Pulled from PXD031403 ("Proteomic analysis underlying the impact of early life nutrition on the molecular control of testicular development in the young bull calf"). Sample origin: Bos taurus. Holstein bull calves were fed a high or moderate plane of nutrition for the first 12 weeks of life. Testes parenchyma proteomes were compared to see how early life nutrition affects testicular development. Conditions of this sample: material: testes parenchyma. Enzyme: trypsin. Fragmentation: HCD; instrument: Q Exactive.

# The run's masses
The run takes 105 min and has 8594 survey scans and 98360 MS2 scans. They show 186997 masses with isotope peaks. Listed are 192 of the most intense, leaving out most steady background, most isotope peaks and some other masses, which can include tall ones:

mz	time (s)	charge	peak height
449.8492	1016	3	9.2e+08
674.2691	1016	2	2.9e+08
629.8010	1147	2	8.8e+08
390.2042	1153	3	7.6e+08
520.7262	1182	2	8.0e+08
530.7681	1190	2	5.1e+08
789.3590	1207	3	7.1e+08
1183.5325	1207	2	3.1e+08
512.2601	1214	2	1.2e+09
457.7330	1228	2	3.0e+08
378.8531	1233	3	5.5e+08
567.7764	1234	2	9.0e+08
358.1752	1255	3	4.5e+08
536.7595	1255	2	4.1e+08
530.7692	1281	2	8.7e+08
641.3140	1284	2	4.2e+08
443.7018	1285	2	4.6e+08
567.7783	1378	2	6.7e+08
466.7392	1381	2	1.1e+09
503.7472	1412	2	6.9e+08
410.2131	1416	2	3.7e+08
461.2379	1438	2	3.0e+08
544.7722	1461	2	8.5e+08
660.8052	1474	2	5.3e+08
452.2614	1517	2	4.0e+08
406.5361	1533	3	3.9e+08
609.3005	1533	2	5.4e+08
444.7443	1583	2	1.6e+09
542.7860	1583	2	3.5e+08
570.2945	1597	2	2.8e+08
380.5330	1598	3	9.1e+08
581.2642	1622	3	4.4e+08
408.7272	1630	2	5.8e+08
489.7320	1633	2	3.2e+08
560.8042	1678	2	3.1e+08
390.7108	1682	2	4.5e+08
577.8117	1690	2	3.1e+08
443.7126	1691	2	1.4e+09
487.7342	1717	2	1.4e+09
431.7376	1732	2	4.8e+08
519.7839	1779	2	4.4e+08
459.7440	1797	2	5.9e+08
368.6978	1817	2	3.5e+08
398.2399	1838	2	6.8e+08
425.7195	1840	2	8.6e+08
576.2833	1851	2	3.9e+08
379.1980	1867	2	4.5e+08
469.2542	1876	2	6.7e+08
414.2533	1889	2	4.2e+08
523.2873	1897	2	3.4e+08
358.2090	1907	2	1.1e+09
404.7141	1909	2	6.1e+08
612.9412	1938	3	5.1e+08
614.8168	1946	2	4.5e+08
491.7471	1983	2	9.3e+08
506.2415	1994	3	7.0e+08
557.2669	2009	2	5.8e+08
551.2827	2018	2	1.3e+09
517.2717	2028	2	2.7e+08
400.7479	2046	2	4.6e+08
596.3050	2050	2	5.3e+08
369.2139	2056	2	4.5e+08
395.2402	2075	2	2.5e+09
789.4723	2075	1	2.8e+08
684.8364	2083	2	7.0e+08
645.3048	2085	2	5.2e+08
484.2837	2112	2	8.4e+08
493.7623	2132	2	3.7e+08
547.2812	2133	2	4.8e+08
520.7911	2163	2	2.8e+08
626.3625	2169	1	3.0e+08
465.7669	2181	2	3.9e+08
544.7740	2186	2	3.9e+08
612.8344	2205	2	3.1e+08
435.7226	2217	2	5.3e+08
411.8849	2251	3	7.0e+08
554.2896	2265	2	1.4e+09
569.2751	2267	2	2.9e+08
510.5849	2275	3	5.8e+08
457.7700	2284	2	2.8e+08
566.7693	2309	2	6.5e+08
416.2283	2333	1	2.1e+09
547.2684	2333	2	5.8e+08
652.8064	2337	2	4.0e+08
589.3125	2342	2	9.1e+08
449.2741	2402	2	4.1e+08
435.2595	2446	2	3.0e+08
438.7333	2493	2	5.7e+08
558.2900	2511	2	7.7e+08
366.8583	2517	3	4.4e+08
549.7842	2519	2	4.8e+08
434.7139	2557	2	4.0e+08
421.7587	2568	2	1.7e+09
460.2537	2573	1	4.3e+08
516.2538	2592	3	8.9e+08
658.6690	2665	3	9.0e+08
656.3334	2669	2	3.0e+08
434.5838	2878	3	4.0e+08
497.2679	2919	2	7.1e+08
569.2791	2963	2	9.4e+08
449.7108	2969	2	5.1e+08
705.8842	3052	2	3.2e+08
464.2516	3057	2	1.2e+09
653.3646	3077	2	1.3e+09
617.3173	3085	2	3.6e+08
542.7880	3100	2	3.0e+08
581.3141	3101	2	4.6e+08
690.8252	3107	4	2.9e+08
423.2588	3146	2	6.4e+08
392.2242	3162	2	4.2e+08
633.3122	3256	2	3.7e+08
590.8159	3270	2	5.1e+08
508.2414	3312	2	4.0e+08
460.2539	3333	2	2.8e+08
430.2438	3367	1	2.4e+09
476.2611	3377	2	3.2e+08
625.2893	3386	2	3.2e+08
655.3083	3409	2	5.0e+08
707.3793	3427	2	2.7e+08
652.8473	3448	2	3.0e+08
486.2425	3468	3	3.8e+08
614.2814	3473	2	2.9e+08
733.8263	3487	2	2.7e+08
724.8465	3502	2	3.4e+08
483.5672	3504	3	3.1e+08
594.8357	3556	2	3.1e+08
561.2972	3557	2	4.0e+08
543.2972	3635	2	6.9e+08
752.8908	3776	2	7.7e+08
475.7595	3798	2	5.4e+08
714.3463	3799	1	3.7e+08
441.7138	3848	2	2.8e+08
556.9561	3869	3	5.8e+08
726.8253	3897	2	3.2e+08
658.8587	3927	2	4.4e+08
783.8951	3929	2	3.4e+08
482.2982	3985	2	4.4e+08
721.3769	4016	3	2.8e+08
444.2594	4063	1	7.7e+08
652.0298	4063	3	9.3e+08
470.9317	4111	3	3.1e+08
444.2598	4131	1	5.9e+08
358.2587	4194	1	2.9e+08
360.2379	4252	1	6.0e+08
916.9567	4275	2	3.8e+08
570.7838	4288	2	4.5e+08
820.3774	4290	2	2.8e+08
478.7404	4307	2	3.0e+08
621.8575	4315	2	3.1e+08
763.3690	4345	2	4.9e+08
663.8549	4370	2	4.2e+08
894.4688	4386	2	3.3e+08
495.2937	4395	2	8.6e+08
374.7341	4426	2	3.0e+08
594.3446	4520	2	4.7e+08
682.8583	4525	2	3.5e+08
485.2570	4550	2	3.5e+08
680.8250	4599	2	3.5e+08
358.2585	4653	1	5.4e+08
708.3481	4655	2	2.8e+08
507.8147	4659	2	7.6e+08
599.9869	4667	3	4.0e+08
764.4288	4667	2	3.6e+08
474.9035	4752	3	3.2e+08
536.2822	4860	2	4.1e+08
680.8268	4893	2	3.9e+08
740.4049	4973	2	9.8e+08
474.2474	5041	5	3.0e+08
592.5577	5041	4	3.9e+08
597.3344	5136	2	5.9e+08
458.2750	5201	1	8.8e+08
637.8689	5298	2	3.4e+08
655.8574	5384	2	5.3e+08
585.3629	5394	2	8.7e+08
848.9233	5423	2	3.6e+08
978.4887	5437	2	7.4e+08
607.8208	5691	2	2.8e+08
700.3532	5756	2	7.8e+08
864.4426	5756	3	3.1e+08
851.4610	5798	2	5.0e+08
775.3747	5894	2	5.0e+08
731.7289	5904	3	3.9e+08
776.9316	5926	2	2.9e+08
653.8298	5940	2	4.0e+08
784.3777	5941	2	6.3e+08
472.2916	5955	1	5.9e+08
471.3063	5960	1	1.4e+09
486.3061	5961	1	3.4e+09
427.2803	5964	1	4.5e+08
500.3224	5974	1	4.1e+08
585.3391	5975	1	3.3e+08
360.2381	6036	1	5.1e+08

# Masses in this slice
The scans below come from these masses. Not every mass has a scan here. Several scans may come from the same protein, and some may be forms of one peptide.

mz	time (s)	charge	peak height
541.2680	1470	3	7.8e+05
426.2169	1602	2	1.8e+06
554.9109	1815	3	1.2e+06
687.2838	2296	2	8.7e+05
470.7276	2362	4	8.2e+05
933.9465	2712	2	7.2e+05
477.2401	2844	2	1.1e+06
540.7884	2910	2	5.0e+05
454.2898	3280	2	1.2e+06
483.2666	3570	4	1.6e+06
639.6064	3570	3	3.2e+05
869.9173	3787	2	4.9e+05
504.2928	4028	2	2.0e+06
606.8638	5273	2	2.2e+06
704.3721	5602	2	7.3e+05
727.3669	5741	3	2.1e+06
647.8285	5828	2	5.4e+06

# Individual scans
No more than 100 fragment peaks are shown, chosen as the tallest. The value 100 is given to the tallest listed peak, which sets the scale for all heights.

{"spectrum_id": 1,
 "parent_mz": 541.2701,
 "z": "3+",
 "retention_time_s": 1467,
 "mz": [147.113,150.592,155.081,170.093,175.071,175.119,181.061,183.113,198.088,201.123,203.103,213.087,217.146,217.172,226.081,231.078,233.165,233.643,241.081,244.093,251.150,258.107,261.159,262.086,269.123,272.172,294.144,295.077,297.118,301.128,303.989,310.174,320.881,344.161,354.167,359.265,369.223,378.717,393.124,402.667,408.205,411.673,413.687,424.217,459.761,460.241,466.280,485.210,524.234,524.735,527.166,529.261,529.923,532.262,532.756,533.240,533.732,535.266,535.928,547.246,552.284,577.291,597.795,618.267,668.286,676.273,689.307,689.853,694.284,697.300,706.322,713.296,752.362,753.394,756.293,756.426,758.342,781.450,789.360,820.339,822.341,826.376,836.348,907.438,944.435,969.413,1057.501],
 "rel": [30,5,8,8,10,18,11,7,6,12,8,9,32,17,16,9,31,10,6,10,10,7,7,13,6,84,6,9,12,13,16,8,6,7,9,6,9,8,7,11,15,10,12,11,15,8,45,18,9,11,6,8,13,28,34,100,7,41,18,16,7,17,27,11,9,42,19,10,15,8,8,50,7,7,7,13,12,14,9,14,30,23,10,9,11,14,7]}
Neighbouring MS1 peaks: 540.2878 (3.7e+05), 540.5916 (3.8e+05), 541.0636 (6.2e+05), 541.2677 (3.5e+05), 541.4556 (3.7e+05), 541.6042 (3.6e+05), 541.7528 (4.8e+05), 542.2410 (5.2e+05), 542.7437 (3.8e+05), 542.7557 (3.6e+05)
Candidate: ENALHIETHQNTSK [90%]
Peak labels: 147.113 (y1), 577.291 (y5), 408.205 (y7++), 944.435 (y8), 529.261 (y9++), 597.795 (y10++), 689.853 (y12++), 460.241 (y12+++), 244.093 (b2), 226.081 (b2-H2O), 297.118 (b3-H2O), 535.266 (p-H2O+++)

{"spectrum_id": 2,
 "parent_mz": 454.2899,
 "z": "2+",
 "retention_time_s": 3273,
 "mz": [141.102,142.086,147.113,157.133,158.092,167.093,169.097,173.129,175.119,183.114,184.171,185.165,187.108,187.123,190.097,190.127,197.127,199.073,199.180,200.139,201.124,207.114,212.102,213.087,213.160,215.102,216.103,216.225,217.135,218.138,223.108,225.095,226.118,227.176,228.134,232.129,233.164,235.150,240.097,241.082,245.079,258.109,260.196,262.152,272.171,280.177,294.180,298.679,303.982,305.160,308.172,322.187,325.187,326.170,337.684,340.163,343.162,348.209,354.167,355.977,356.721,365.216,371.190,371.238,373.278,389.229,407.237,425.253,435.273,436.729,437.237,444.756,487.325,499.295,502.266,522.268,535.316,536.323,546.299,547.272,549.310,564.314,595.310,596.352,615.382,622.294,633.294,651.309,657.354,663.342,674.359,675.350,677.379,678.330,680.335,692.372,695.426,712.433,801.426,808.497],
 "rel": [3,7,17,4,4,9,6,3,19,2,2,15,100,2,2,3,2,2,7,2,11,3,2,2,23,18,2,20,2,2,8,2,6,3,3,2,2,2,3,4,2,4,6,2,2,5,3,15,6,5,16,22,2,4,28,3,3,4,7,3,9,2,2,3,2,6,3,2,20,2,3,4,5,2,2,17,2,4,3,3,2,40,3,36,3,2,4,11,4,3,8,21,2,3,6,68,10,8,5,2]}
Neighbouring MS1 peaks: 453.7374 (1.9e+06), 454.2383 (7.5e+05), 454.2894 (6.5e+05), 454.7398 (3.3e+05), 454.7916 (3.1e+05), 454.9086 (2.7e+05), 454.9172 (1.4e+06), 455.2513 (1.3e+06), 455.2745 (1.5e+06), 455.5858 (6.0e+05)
Candidate: VLVPQVPR [90%]; VLFILFR [5%]
Peak labels (first sequence): 175.119 (y1), 272.171 (y2), 371.238 (y3), 499.295 (y4), 596.352 (y5), 298.679 (y5++), 695.426 (y6), 348.209 (y6++), 808.497 (y7), 213.160 (b2), 158.092 (y1-NH3), 185.165 (a2)

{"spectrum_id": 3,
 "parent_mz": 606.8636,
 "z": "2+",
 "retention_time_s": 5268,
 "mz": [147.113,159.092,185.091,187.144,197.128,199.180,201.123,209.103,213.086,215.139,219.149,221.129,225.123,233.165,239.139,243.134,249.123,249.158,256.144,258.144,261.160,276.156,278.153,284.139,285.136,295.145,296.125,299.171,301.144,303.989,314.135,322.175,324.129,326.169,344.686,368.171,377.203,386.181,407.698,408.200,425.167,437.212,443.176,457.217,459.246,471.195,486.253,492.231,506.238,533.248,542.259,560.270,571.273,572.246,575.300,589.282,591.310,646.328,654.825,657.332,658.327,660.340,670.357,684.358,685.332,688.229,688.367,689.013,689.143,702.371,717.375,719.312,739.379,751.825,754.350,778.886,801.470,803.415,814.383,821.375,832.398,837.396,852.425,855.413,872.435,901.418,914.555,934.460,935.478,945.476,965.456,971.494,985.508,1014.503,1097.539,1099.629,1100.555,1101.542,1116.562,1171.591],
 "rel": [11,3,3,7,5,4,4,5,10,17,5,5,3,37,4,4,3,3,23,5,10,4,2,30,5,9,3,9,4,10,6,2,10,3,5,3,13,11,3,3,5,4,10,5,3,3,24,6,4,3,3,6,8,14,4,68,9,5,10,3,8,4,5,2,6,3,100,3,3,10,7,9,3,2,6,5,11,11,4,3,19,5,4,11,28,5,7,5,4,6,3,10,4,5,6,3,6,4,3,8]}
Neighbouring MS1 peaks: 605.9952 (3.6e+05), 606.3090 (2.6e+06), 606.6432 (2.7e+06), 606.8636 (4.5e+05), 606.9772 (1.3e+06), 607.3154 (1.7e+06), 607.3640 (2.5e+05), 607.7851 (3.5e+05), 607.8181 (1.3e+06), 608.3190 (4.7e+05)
Candidate: LGQLLLEDIAK [90%]
Peak labels: 147.113 (y1), 575.300 (y5), 801.470 (y7), 914.555 (y8), 1099.629 (y10), 299.171 (b3), 201.123 (y2-NH3)

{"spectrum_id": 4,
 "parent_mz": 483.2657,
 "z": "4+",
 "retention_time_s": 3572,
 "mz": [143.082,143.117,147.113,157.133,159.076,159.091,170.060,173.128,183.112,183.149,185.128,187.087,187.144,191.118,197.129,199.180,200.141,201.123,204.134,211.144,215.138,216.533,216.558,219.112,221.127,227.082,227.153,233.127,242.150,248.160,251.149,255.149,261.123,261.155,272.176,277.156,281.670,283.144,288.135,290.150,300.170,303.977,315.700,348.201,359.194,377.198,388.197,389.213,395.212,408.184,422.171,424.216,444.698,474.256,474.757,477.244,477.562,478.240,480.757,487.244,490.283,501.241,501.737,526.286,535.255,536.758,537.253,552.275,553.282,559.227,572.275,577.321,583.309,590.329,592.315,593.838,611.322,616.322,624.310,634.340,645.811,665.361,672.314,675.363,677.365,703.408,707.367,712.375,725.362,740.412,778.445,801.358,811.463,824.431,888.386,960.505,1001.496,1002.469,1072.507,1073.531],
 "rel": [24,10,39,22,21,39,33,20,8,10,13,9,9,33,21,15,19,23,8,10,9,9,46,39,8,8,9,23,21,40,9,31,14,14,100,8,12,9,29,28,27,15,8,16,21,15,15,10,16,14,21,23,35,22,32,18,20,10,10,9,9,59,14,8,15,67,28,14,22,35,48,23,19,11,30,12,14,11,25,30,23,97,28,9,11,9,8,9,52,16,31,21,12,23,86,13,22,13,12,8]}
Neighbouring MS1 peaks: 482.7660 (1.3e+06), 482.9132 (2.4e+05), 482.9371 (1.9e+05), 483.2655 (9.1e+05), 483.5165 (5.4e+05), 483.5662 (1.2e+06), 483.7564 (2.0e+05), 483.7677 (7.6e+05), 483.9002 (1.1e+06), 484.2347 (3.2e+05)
Candidate: PIHEILQHTNLGSLETK [99%]
Peak labels: 147.113 (y1), 248.160 (y2), 377.198 (y3), 490.283 (y4), 577.321 (y5), 634.340 (y6), 211.144 (b2), 348.201 (b3), 477.244 (b4), 590.329 (b5), 703.408 (b6), 592.315 (b10++), 395.212 (b10+++), 677.365 (b12++), 359.194 (y3-H2O), 616.322 (y6-H2O), 526.286 (b9-H2O++), 583.309 (b10-H2O++), 712.375 (b13-NH3++), 183.149 (a2)

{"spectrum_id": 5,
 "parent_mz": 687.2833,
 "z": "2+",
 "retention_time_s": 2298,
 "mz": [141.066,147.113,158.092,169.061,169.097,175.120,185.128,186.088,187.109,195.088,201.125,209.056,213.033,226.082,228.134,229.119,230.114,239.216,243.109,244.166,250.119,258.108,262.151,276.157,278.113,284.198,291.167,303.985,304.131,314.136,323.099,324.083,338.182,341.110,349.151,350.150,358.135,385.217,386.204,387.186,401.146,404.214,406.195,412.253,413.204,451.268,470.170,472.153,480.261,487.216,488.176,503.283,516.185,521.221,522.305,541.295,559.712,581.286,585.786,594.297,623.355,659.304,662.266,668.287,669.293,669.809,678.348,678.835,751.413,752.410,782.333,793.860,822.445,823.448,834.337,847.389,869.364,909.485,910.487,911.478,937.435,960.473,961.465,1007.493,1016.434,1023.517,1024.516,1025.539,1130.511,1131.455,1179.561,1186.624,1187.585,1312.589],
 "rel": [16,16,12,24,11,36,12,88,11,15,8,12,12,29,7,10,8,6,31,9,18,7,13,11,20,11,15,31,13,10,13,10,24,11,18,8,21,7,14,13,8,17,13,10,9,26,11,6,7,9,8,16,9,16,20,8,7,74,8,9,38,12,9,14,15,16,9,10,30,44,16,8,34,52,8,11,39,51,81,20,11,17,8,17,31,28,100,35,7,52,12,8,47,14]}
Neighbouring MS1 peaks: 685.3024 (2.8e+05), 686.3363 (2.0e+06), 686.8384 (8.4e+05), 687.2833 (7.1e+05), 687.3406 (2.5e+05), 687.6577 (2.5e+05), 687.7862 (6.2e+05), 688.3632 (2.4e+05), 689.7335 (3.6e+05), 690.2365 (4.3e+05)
Candidate: NQDFSNFDDSGK [99%]
Peak labels: 147.113 (y1), 291.167 (y3), 406.195 (y4), 521.221 (y5), 668.287 (y6), 782.333 (y7), 869.364 (y8), 1016.434 (y9), 1131.455 (y10), 243.109 (b2), 358.135 (b3), 187.109 (y2-NH3), 226.082 (b2-NH3), 341.110 (b3-NH3), 488.176 (b4-NH3)
Likely interfering peptide: ANYNSAQTALYR (2+), giving 175.120 (y1), 186.088 (b2), 338.182 (y2), 349.151 (b3), 451.268 (y3), 522.305 (y4), 623.355 (y5), 751.413 (y6), 822.445 (y7), 909.485 (y8), 1023.517 (y9)

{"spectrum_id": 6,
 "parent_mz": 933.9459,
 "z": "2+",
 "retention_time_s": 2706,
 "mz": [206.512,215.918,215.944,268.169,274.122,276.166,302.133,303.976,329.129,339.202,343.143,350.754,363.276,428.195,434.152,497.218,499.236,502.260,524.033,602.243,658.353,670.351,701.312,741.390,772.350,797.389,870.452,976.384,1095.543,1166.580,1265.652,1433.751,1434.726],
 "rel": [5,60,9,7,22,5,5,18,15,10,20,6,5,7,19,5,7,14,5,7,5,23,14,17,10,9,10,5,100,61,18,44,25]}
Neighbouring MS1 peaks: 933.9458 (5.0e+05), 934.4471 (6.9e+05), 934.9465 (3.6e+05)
Candidate: LC[+57.0215]C[+57.0215]PAVAPQEAPAPETR [99%]
Peak labels: 276.166 (y2), 502.260 (y4), 670.351 (y6), 741.390 (y7), 1095.543 (y10), 1166.580 (y11), 1265.652 (y12), 1433.751 (y14), 797.389 (y15++), 274.122 (b2), 434.152 (b3), 602.243 (b5), 701.312 (b6), 772.350 (b7), 329.129 (internal-C[+57.0215]PA), 339.202 (internal-PAVA), 428.195 (internal-C[+57.0215]PAV)

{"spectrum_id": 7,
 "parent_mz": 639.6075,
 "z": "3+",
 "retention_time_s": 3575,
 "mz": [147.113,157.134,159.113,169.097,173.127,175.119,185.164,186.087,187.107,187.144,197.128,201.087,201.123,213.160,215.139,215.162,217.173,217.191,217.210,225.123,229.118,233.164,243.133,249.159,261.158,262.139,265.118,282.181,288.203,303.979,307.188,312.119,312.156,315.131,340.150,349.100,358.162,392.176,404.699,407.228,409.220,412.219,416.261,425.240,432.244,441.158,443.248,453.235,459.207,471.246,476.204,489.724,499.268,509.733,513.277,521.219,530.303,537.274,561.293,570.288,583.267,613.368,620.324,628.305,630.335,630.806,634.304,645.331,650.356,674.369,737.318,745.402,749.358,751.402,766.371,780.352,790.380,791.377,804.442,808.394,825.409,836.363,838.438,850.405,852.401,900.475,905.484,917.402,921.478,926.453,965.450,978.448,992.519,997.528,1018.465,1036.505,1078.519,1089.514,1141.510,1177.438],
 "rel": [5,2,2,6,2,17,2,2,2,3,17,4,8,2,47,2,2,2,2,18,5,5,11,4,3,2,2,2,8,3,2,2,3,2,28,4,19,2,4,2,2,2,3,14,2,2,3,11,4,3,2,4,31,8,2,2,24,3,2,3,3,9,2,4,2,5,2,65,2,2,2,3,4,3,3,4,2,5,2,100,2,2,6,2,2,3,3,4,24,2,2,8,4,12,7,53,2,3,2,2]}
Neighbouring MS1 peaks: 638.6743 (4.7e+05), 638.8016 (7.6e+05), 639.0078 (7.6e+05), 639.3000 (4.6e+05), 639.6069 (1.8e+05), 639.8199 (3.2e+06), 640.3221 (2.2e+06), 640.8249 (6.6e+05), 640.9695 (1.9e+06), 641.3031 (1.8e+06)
Candidate: MGC[+57.0215]INAEYPDSFGHYR [90%]
Peak labels: 175.119 (y1), 766.371 (y6), 978.448 (y8), 489.724 (y8++), 1141.510 (y9), 349.100 (b3)
Likely interfering peptide: ELDLYDNQIR (2+), giving 243.133 (b2), 288.203 (y2), 358.162 (b3), 416.261 (y3), 471.246 (b4), 530.303 (y4), 645.331 (y5), 808.394 (y6), 921.478 (y7), 1036.505 (y8)

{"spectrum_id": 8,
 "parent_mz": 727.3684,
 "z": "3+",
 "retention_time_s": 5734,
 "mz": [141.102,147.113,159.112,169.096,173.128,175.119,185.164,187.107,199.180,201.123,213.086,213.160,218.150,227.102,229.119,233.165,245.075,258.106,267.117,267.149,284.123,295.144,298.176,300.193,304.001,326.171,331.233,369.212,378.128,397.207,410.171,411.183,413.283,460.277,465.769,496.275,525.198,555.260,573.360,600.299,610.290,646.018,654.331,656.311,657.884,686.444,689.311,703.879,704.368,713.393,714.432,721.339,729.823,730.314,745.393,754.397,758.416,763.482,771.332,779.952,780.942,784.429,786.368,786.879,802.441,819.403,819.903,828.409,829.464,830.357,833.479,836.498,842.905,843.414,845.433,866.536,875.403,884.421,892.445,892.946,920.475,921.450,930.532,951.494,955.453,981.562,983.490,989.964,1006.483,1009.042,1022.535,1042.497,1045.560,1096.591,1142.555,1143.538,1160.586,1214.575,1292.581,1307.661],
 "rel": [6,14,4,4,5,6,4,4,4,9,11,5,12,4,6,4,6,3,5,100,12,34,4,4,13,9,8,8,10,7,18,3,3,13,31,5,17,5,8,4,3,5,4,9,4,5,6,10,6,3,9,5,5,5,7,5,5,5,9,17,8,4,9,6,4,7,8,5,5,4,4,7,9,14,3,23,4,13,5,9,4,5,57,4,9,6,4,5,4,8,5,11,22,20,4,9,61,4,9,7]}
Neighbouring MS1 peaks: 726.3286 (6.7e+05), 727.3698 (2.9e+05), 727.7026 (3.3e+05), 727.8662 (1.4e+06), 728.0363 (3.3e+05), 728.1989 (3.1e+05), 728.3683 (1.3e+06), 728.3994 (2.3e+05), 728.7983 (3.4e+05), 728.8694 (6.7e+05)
Candidate: APDIVLLDEATSALDTHNER [90%]
Peak labels: 175.119 (y1), 555.260 (y4), 656.311 (y5), 771.332 (y6), 884.421 (y7), 955.453 (y8), 1042.497 (y9), 1143.538 (y10), 1214.575 (y11), 729.823 (y13++), 786.368 (y14++), 842.905 (y15++), 892.445 (y16++), 169.096 (b2), 284.123 (b3), 397.207 (b4), 496.275 (b5), 141.102 (a2), 369.212 (a4), 843.414 (y15++ M+1), 892.946 (y16++ M+1)
Likely interfering peptide: FFDDPM[+15.9949]LLELAK (2+), giving 147.113 (y1), 218.150 (y2), 295.144 (b2), 331.233 (y3), 410.171 (b3), 460.277 (y4), 525.198 (b4), 573.360 (y5), 686.444 (y6), 833.479 (y7), 930.532 (y8), 1045.560 (y9), 1160.586 (y10)

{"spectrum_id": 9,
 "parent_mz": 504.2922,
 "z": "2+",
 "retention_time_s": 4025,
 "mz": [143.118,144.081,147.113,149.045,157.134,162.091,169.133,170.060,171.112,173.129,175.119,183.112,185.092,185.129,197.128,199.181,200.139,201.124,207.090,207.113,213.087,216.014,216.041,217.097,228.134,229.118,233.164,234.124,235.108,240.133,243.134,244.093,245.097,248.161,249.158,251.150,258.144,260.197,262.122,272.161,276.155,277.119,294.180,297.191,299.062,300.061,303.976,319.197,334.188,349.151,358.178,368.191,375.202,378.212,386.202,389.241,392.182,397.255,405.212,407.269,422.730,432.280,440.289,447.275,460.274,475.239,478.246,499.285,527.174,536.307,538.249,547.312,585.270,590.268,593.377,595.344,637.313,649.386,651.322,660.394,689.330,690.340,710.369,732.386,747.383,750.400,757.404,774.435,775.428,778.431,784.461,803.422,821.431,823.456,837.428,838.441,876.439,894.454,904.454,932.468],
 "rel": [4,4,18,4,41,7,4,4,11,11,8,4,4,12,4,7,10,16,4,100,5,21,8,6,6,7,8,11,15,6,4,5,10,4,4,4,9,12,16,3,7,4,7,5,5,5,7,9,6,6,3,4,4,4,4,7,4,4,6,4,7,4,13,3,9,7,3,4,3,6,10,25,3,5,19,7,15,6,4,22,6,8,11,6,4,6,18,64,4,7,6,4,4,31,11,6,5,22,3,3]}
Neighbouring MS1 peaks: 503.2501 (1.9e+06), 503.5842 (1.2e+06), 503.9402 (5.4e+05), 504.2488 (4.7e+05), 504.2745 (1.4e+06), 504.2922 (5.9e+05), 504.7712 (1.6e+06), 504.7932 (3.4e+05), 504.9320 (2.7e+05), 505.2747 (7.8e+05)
Candidate: LALDTSFLK [90%]
Peak labels: 147.113 (y1), 260.197 (y2), 407.269 (y3), 595.344 (y5), 710.369 (y6), 823.456 (y7), 185.129 (b2), 157.134 (a2)
Likely interfering peptide: SFNLSALEK (2+), giving 235.108 (b2), 276.155 (y2), 349.151 (b3), 389.241 (y3), 460.274 (y4), 547.312 (y5), 660.394 (y6), 774.435 (y7)

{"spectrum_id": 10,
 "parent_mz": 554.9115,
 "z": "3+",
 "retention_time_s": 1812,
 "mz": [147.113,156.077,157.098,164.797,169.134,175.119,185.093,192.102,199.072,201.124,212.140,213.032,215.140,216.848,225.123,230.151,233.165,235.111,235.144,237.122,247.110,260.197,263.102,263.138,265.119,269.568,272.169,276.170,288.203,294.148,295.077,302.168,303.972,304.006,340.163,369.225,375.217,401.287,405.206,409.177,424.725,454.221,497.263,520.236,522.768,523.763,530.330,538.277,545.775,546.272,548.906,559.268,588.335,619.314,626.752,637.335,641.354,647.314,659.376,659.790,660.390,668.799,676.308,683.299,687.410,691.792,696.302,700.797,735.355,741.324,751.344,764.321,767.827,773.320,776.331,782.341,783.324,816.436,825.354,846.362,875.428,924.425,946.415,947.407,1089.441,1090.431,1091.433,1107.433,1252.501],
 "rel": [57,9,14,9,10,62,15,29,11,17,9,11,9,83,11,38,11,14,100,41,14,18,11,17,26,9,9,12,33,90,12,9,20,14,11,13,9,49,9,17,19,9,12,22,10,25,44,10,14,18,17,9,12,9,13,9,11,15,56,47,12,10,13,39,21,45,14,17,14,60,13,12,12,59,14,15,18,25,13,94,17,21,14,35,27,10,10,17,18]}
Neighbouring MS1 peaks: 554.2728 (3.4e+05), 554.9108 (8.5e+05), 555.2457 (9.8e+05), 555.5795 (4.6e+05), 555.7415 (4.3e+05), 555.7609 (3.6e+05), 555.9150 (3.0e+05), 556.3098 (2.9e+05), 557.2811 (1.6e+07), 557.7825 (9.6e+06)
Candidate: unknown
Seems to contain ions of: YTYYDTER (2+), giving 175.119 (y1), 265.119 (b2), 405.206 (y3), 520.236 (y4), 683.299 (y5), 846.362 (y6), 947.407 (y7)

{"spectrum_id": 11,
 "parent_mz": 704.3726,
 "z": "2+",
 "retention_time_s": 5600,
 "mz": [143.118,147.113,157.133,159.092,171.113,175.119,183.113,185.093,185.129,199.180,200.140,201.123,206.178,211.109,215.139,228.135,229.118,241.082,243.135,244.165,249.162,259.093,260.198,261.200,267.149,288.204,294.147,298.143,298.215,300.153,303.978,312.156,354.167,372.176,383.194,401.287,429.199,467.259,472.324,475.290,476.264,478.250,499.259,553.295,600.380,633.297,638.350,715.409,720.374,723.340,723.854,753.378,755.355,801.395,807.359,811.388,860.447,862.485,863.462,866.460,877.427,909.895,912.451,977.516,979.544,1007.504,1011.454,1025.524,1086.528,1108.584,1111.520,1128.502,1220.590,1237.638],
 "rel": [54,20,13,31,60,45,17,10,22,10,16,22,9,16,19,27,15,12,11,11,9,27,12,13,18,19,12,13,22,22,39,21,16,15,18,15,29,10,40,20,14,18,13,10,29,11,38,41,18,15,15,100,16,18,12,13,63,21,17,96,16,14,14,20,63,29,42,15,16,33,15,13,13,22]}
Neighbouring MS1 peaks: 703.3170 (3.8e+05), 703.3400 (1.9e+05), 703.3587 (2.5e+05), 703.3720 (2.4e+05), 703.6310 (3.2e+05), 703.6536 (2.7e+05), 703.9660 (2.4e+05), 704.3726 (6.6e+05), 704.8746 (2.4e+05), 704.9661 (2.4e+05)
Candidate: GLEELIDYTGGLK [99%]
Peak labels: 147.113 (y1), 260.198 (y2), 475.290 (y5), 638.350 (y6), 753.378 (y7), 866.460 (y8), 979.544 (y9), 1108.584 (y10), 1237.638 (y11), 171.113 (b2), 300.153 (b3), 429.199 (b4), 1220.590 (y11-NH3), 143.118 (a2), 228.135 (internal-GGL), 354.167 (internal-LEE-H2O), 372.176 (internal-LEE)

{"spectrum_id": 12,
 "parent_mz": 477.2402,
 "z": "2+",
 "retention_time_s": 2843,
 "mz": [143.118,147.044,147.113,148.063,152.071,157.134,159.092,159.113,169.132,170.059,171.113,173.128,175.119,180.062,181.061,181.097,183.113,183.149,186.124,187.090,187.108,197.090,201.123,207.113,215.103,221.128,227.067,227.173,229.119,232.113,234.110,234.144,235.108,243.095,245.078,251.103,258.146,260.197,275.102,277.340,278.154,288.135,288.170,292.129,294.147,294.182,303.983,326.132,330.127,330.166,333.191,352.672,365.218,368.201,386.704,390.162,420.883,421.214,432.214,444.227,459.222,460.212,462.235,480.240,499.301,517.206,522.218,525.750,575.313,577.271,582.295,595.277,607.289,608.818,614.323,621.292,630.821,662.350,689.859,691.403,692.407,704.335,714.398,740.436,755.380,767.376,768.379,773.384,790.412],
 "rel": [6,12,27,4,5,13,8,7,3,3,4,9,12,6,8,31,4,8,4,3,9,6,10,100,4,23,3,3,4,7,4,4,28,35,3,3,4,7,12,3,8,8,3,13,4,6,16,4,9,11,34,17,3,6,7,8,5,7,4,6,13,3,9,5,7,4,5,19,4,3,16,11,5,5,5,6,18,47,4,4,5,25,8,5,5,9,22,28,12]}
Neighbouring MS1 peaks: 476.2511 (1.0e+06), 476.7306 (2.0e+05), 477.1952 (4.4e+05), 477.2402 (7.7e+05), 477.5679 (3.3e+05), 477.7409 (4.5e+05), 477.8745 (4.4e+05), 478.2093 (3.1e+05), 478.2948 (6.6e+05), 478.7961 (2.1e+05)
Candidate: YQSLEWK [99%]
Peak labels: 147.113 (y1), 333.191 (y2), 462.235 (y3), 575.313 (y4), 662.350 (y5), 790.412 (y6), 292.129 (b2), 621.292 (b5), 444.227 (y3-H2O), 773.384 (y6-NH3), 386.704 (y6-H2O++), 275.102 (b2-NH3), 330.166 (internal-SLE), 159.092 (immonium W)

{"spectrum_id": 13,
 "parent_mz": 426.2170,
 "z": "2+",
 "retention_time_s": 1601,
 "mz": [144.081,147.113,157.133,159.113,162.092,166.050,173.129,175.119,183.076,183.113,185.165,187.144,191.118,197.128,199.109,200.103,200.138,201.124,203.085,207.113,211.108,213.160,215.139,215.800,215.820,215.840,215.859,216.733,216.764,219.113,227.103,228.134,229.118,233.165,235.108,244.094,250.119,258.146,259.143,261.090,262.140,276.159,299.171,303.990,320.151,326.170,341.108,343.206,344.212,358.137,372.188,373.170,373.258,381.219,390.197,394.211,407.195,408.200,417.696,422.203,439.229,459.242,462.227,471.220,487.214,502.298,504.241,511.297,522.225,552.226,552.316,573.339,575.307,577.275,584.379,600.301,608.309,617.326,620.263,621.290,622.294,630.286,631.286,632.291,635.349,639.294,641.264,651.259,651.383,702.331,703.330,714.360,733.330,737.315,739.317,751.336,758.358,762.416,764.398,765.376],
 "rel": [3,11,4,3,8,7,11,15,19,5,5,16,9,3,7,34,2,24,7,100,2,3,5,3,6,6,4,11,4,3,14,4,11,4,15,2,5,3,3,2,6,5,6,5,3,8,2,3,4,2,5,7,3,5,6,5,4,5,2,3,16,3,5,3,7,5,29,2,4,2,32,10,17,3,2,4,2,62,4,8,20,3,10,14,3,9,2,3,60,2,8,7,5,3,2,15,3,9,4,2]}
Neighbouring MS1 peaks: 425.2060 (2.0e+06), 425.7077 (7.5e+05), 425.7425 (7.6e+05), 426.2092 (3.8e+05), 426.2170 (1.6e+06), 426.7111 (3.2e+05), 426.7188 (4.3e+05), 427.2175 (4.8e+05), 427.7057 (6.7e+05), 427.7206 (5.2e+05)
Candidate: SFINQDK [99%]
Peak labels: 147.113 (y1), 262.140 (y2), 390.197 (y3), 504.241 (y4), 617.326 (y5), 764.398 (y6), 235.108 (b2), 372.188 (y3-H2O), 373.170 (y3-NH3), 487.214 (y4-NH3), 600.301 (y5-NH3), 207.113 (a2), 358.137 (internal-NQD), 471.220 (internal-INQD)
Likely interfering peptide: AQVIYTR (2+), giving 175.119 (y1), 200.103 (b2), 299.171 (b3), 439.229 (y3), 552.316 (y4), 651.383 (y5)

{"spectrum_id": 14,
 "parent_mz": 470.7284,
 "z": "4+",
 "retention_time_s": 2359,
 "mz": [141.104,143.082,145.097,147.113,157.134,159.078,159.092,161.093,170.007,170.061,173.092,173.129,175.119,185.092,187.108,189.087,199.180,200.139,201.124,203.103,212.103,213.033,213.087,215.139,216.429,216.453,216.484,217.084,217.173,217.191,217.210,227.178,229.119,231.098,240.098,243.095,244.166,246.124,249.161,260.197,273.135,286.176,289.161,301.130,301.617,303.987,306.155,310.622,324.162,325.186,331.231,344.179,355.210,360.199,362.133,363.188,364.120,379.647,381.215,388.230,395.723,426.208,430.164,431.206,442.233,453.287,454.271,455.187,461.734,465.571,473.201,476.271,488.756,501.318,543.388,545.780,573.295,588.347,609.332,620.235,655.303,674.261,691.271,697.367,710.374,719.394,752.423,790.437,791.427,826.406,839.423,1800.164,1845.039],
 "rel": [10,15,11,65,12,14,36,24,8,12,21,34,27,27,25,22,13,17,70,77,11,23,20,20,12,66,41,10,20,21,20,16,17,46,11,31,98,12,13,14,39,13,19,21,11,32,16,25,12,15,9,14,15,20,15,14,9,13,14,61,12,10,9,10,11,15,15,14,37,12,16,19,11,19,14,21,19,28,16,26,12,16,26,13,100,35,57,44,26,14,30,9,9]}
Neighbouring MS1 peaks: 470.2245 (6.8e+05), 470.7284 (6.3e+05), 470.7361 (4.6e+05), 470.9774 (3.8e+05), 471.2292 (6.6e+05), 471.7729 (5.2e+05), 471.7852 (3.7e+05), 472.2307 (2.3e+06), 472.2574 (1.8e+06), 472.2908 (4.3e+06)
Candidate: QQTDM[+15.9949]AVNWAGGLHHAK [99%]
Peak labels: 147.113 (y1), 355.210 (y3), 719.394 (y7), 360.199 (y7++), 790.437 (y8), 395.723 (y8++), 488.756 (y9++), 545.780 (y10++), 473.201 (b4), 620.235 (b5), 691.271 (b6), 200.139 (y2-H2O), 201.124 (y2-NH3), 240.098 (b2-NH3), 455.187 (b4-H2O), 159.092 (immonium W)

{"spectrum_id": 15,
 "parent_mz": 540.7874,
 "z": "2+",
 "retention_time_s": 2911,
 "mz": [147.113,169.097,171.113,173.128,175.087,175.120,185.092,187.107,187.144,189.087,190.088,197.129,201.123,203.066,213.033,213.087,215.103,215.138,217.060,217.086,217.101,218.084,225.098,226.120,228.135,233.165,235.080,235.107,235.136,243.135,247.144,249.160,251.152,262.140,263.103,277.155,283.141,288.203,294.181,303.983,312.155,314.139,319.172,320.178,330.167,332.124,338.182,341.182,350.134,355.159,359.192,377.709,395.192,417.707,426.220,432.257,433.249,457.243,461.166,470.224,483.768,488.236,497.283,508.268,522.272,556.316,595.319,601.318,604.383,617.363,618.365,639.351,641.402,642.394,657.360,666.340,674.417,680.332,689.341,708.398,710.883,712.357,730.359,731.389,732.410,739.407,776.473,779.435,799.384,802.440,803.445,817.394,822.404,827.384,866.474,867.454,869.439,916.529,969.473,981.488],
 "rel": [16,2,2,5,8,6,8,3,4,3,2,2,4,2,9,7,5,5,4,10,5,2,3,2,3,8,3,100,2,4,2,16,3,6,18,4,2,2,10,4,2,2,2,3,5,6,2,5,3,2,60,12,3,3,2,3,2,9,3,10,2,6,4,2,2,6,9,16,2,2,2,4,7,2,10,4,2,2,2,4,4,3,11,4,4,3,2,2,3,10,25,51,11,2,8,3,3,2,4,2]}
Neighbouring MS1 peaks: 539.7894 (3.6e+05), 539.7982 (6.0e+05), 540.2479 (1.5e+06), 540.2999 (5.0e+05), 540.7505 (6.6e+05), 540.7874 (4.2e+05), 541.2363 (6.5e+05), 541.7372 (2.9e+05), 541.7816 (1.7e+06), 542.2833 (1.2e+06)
Candidate: VDSALYLGSR [90%]
Peak labels: 175.120 (y1), 319.172 (y3), 432.257 (y4), 595.319 (y5), 708.398 (y6), 779.435 (y7), 866.474 (y8), 981.488 (y9), 215.103 (b2), 355.159 (b4-H2O), 187.107 (a2)
Likely interfering peptide: DFSELEPDK (2+), giving 147.113 (y1), 262.140 (y2), 263.103 (b2), 350.134 (b3), 359.192 (y3), 488.236 (y4), 601.318 (y5), 730.359 (y6), 817.394 (y7)

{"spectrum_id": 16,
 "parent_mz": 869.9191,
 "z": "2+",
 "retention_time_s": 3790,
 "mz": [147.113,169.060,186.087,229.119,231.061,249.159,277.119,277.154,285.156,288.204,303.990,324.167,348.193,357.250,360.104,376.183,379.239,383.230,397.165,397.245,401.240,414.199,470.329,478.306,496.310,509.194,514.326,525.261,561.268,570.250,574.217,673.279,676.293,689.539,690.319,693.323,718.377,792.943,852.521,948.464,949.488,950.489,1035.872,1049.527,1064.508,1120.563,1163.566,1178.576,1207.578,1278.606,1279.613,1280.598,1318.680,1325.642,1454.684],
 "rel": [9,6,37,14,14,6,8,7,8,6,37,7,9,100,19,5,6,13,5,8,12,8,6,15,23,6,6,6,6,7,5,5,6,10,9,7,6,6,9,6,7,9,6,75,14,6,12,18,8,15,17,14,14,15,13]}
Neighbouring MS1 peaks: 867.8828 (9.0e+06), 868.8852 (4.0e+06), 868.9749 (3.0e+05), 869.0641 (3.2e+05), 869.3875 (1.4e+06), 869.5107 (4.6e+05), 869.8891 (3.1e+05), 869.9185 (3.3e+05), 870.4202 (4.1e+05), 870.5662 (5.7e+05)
Candidate: GQVEFEPSFSQEVQK [99%]
Peak labels: 147.113 (y1), 718.377 (y6), 1049.527 (y9), 525.261 (y9++), 1178.576 (y10), 1325.642 (y11), 1454.684 (y12), 186.087 (b2), 285.156 (b3), 414.199 (b4), 561.268 (b5), 690.319 (b6), 169.060 (b2-NH3), 673.279 (b6-NH3), 676.293 (internal-PSFSQE)

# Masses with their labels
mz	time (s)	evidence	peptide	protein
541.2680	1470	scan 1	ENALHIETHQNTSK	NEMF
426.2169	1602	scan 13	SFINQDK	CDC37L1
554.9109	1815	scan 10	unlabelled	-
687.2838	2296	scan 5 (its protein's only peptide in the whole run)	NQDFSNFDDSGK	NEDD1 (rests on one peptide)
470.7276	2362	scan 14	QQTDM[+15.9949]AVNWAGGLHHAK	HDAC2
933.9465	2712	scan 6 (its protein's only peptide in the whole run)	LC[+57.0215]C[+57.0215]PAVAPQEAPAPETR	ZNF428 (rests on one peptide)
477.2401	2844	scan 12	YQSLEWK	ABCB6
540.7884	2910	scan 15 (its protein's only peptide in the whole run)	VDSALYLGSR	LTF (rests on one peptide)
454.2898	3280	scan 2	VLVPQVPR	MGAT2
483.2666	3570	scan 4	PIHEILQHTNLGSLETK	C8A
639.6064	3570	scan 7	MGC[+57.0215]INAEYPDSFGHYR	MGAT2
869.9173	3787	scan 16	GQVEFEPSFSQEVQK	GGT5
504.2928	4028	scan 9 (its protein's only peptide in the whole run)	LALDTSFLK	LMOD3 (rests on one peptide)
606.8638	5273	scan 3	LGQLLLEDIAK	GGT5
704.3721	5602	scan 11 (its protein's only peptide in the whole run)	GLEELIDYTGGLK	RMND5A (rests on one peptide)
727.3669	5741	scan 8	APDIVLLDEATSALDTHNER	ABCB6
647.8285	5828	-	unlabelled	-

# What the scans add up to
- Scans 2 and 7: 2 peptides of Alpha-1,6-mannosyl-glycoprotein 2-beta-N-acetylglucosaminyltransferase (MGAT2, E1BB36). These scans cover residues 208-223 and 364-371 of its 446 residues.
- Scans 3 and 16: 2 peptides of Glutathione hydrolase 5 proenzyme (GGT5, A0AAA9TEN6). These scans cover residues 240-250 and 532-546 of its 590 residues.
- Scans 8 and 12: 2 peptides of ATP-binding cassette sub-family B member 6 (ABCB6, A5D7P7). These scans cover residues 485-491 and 746-765 of its 843 residues.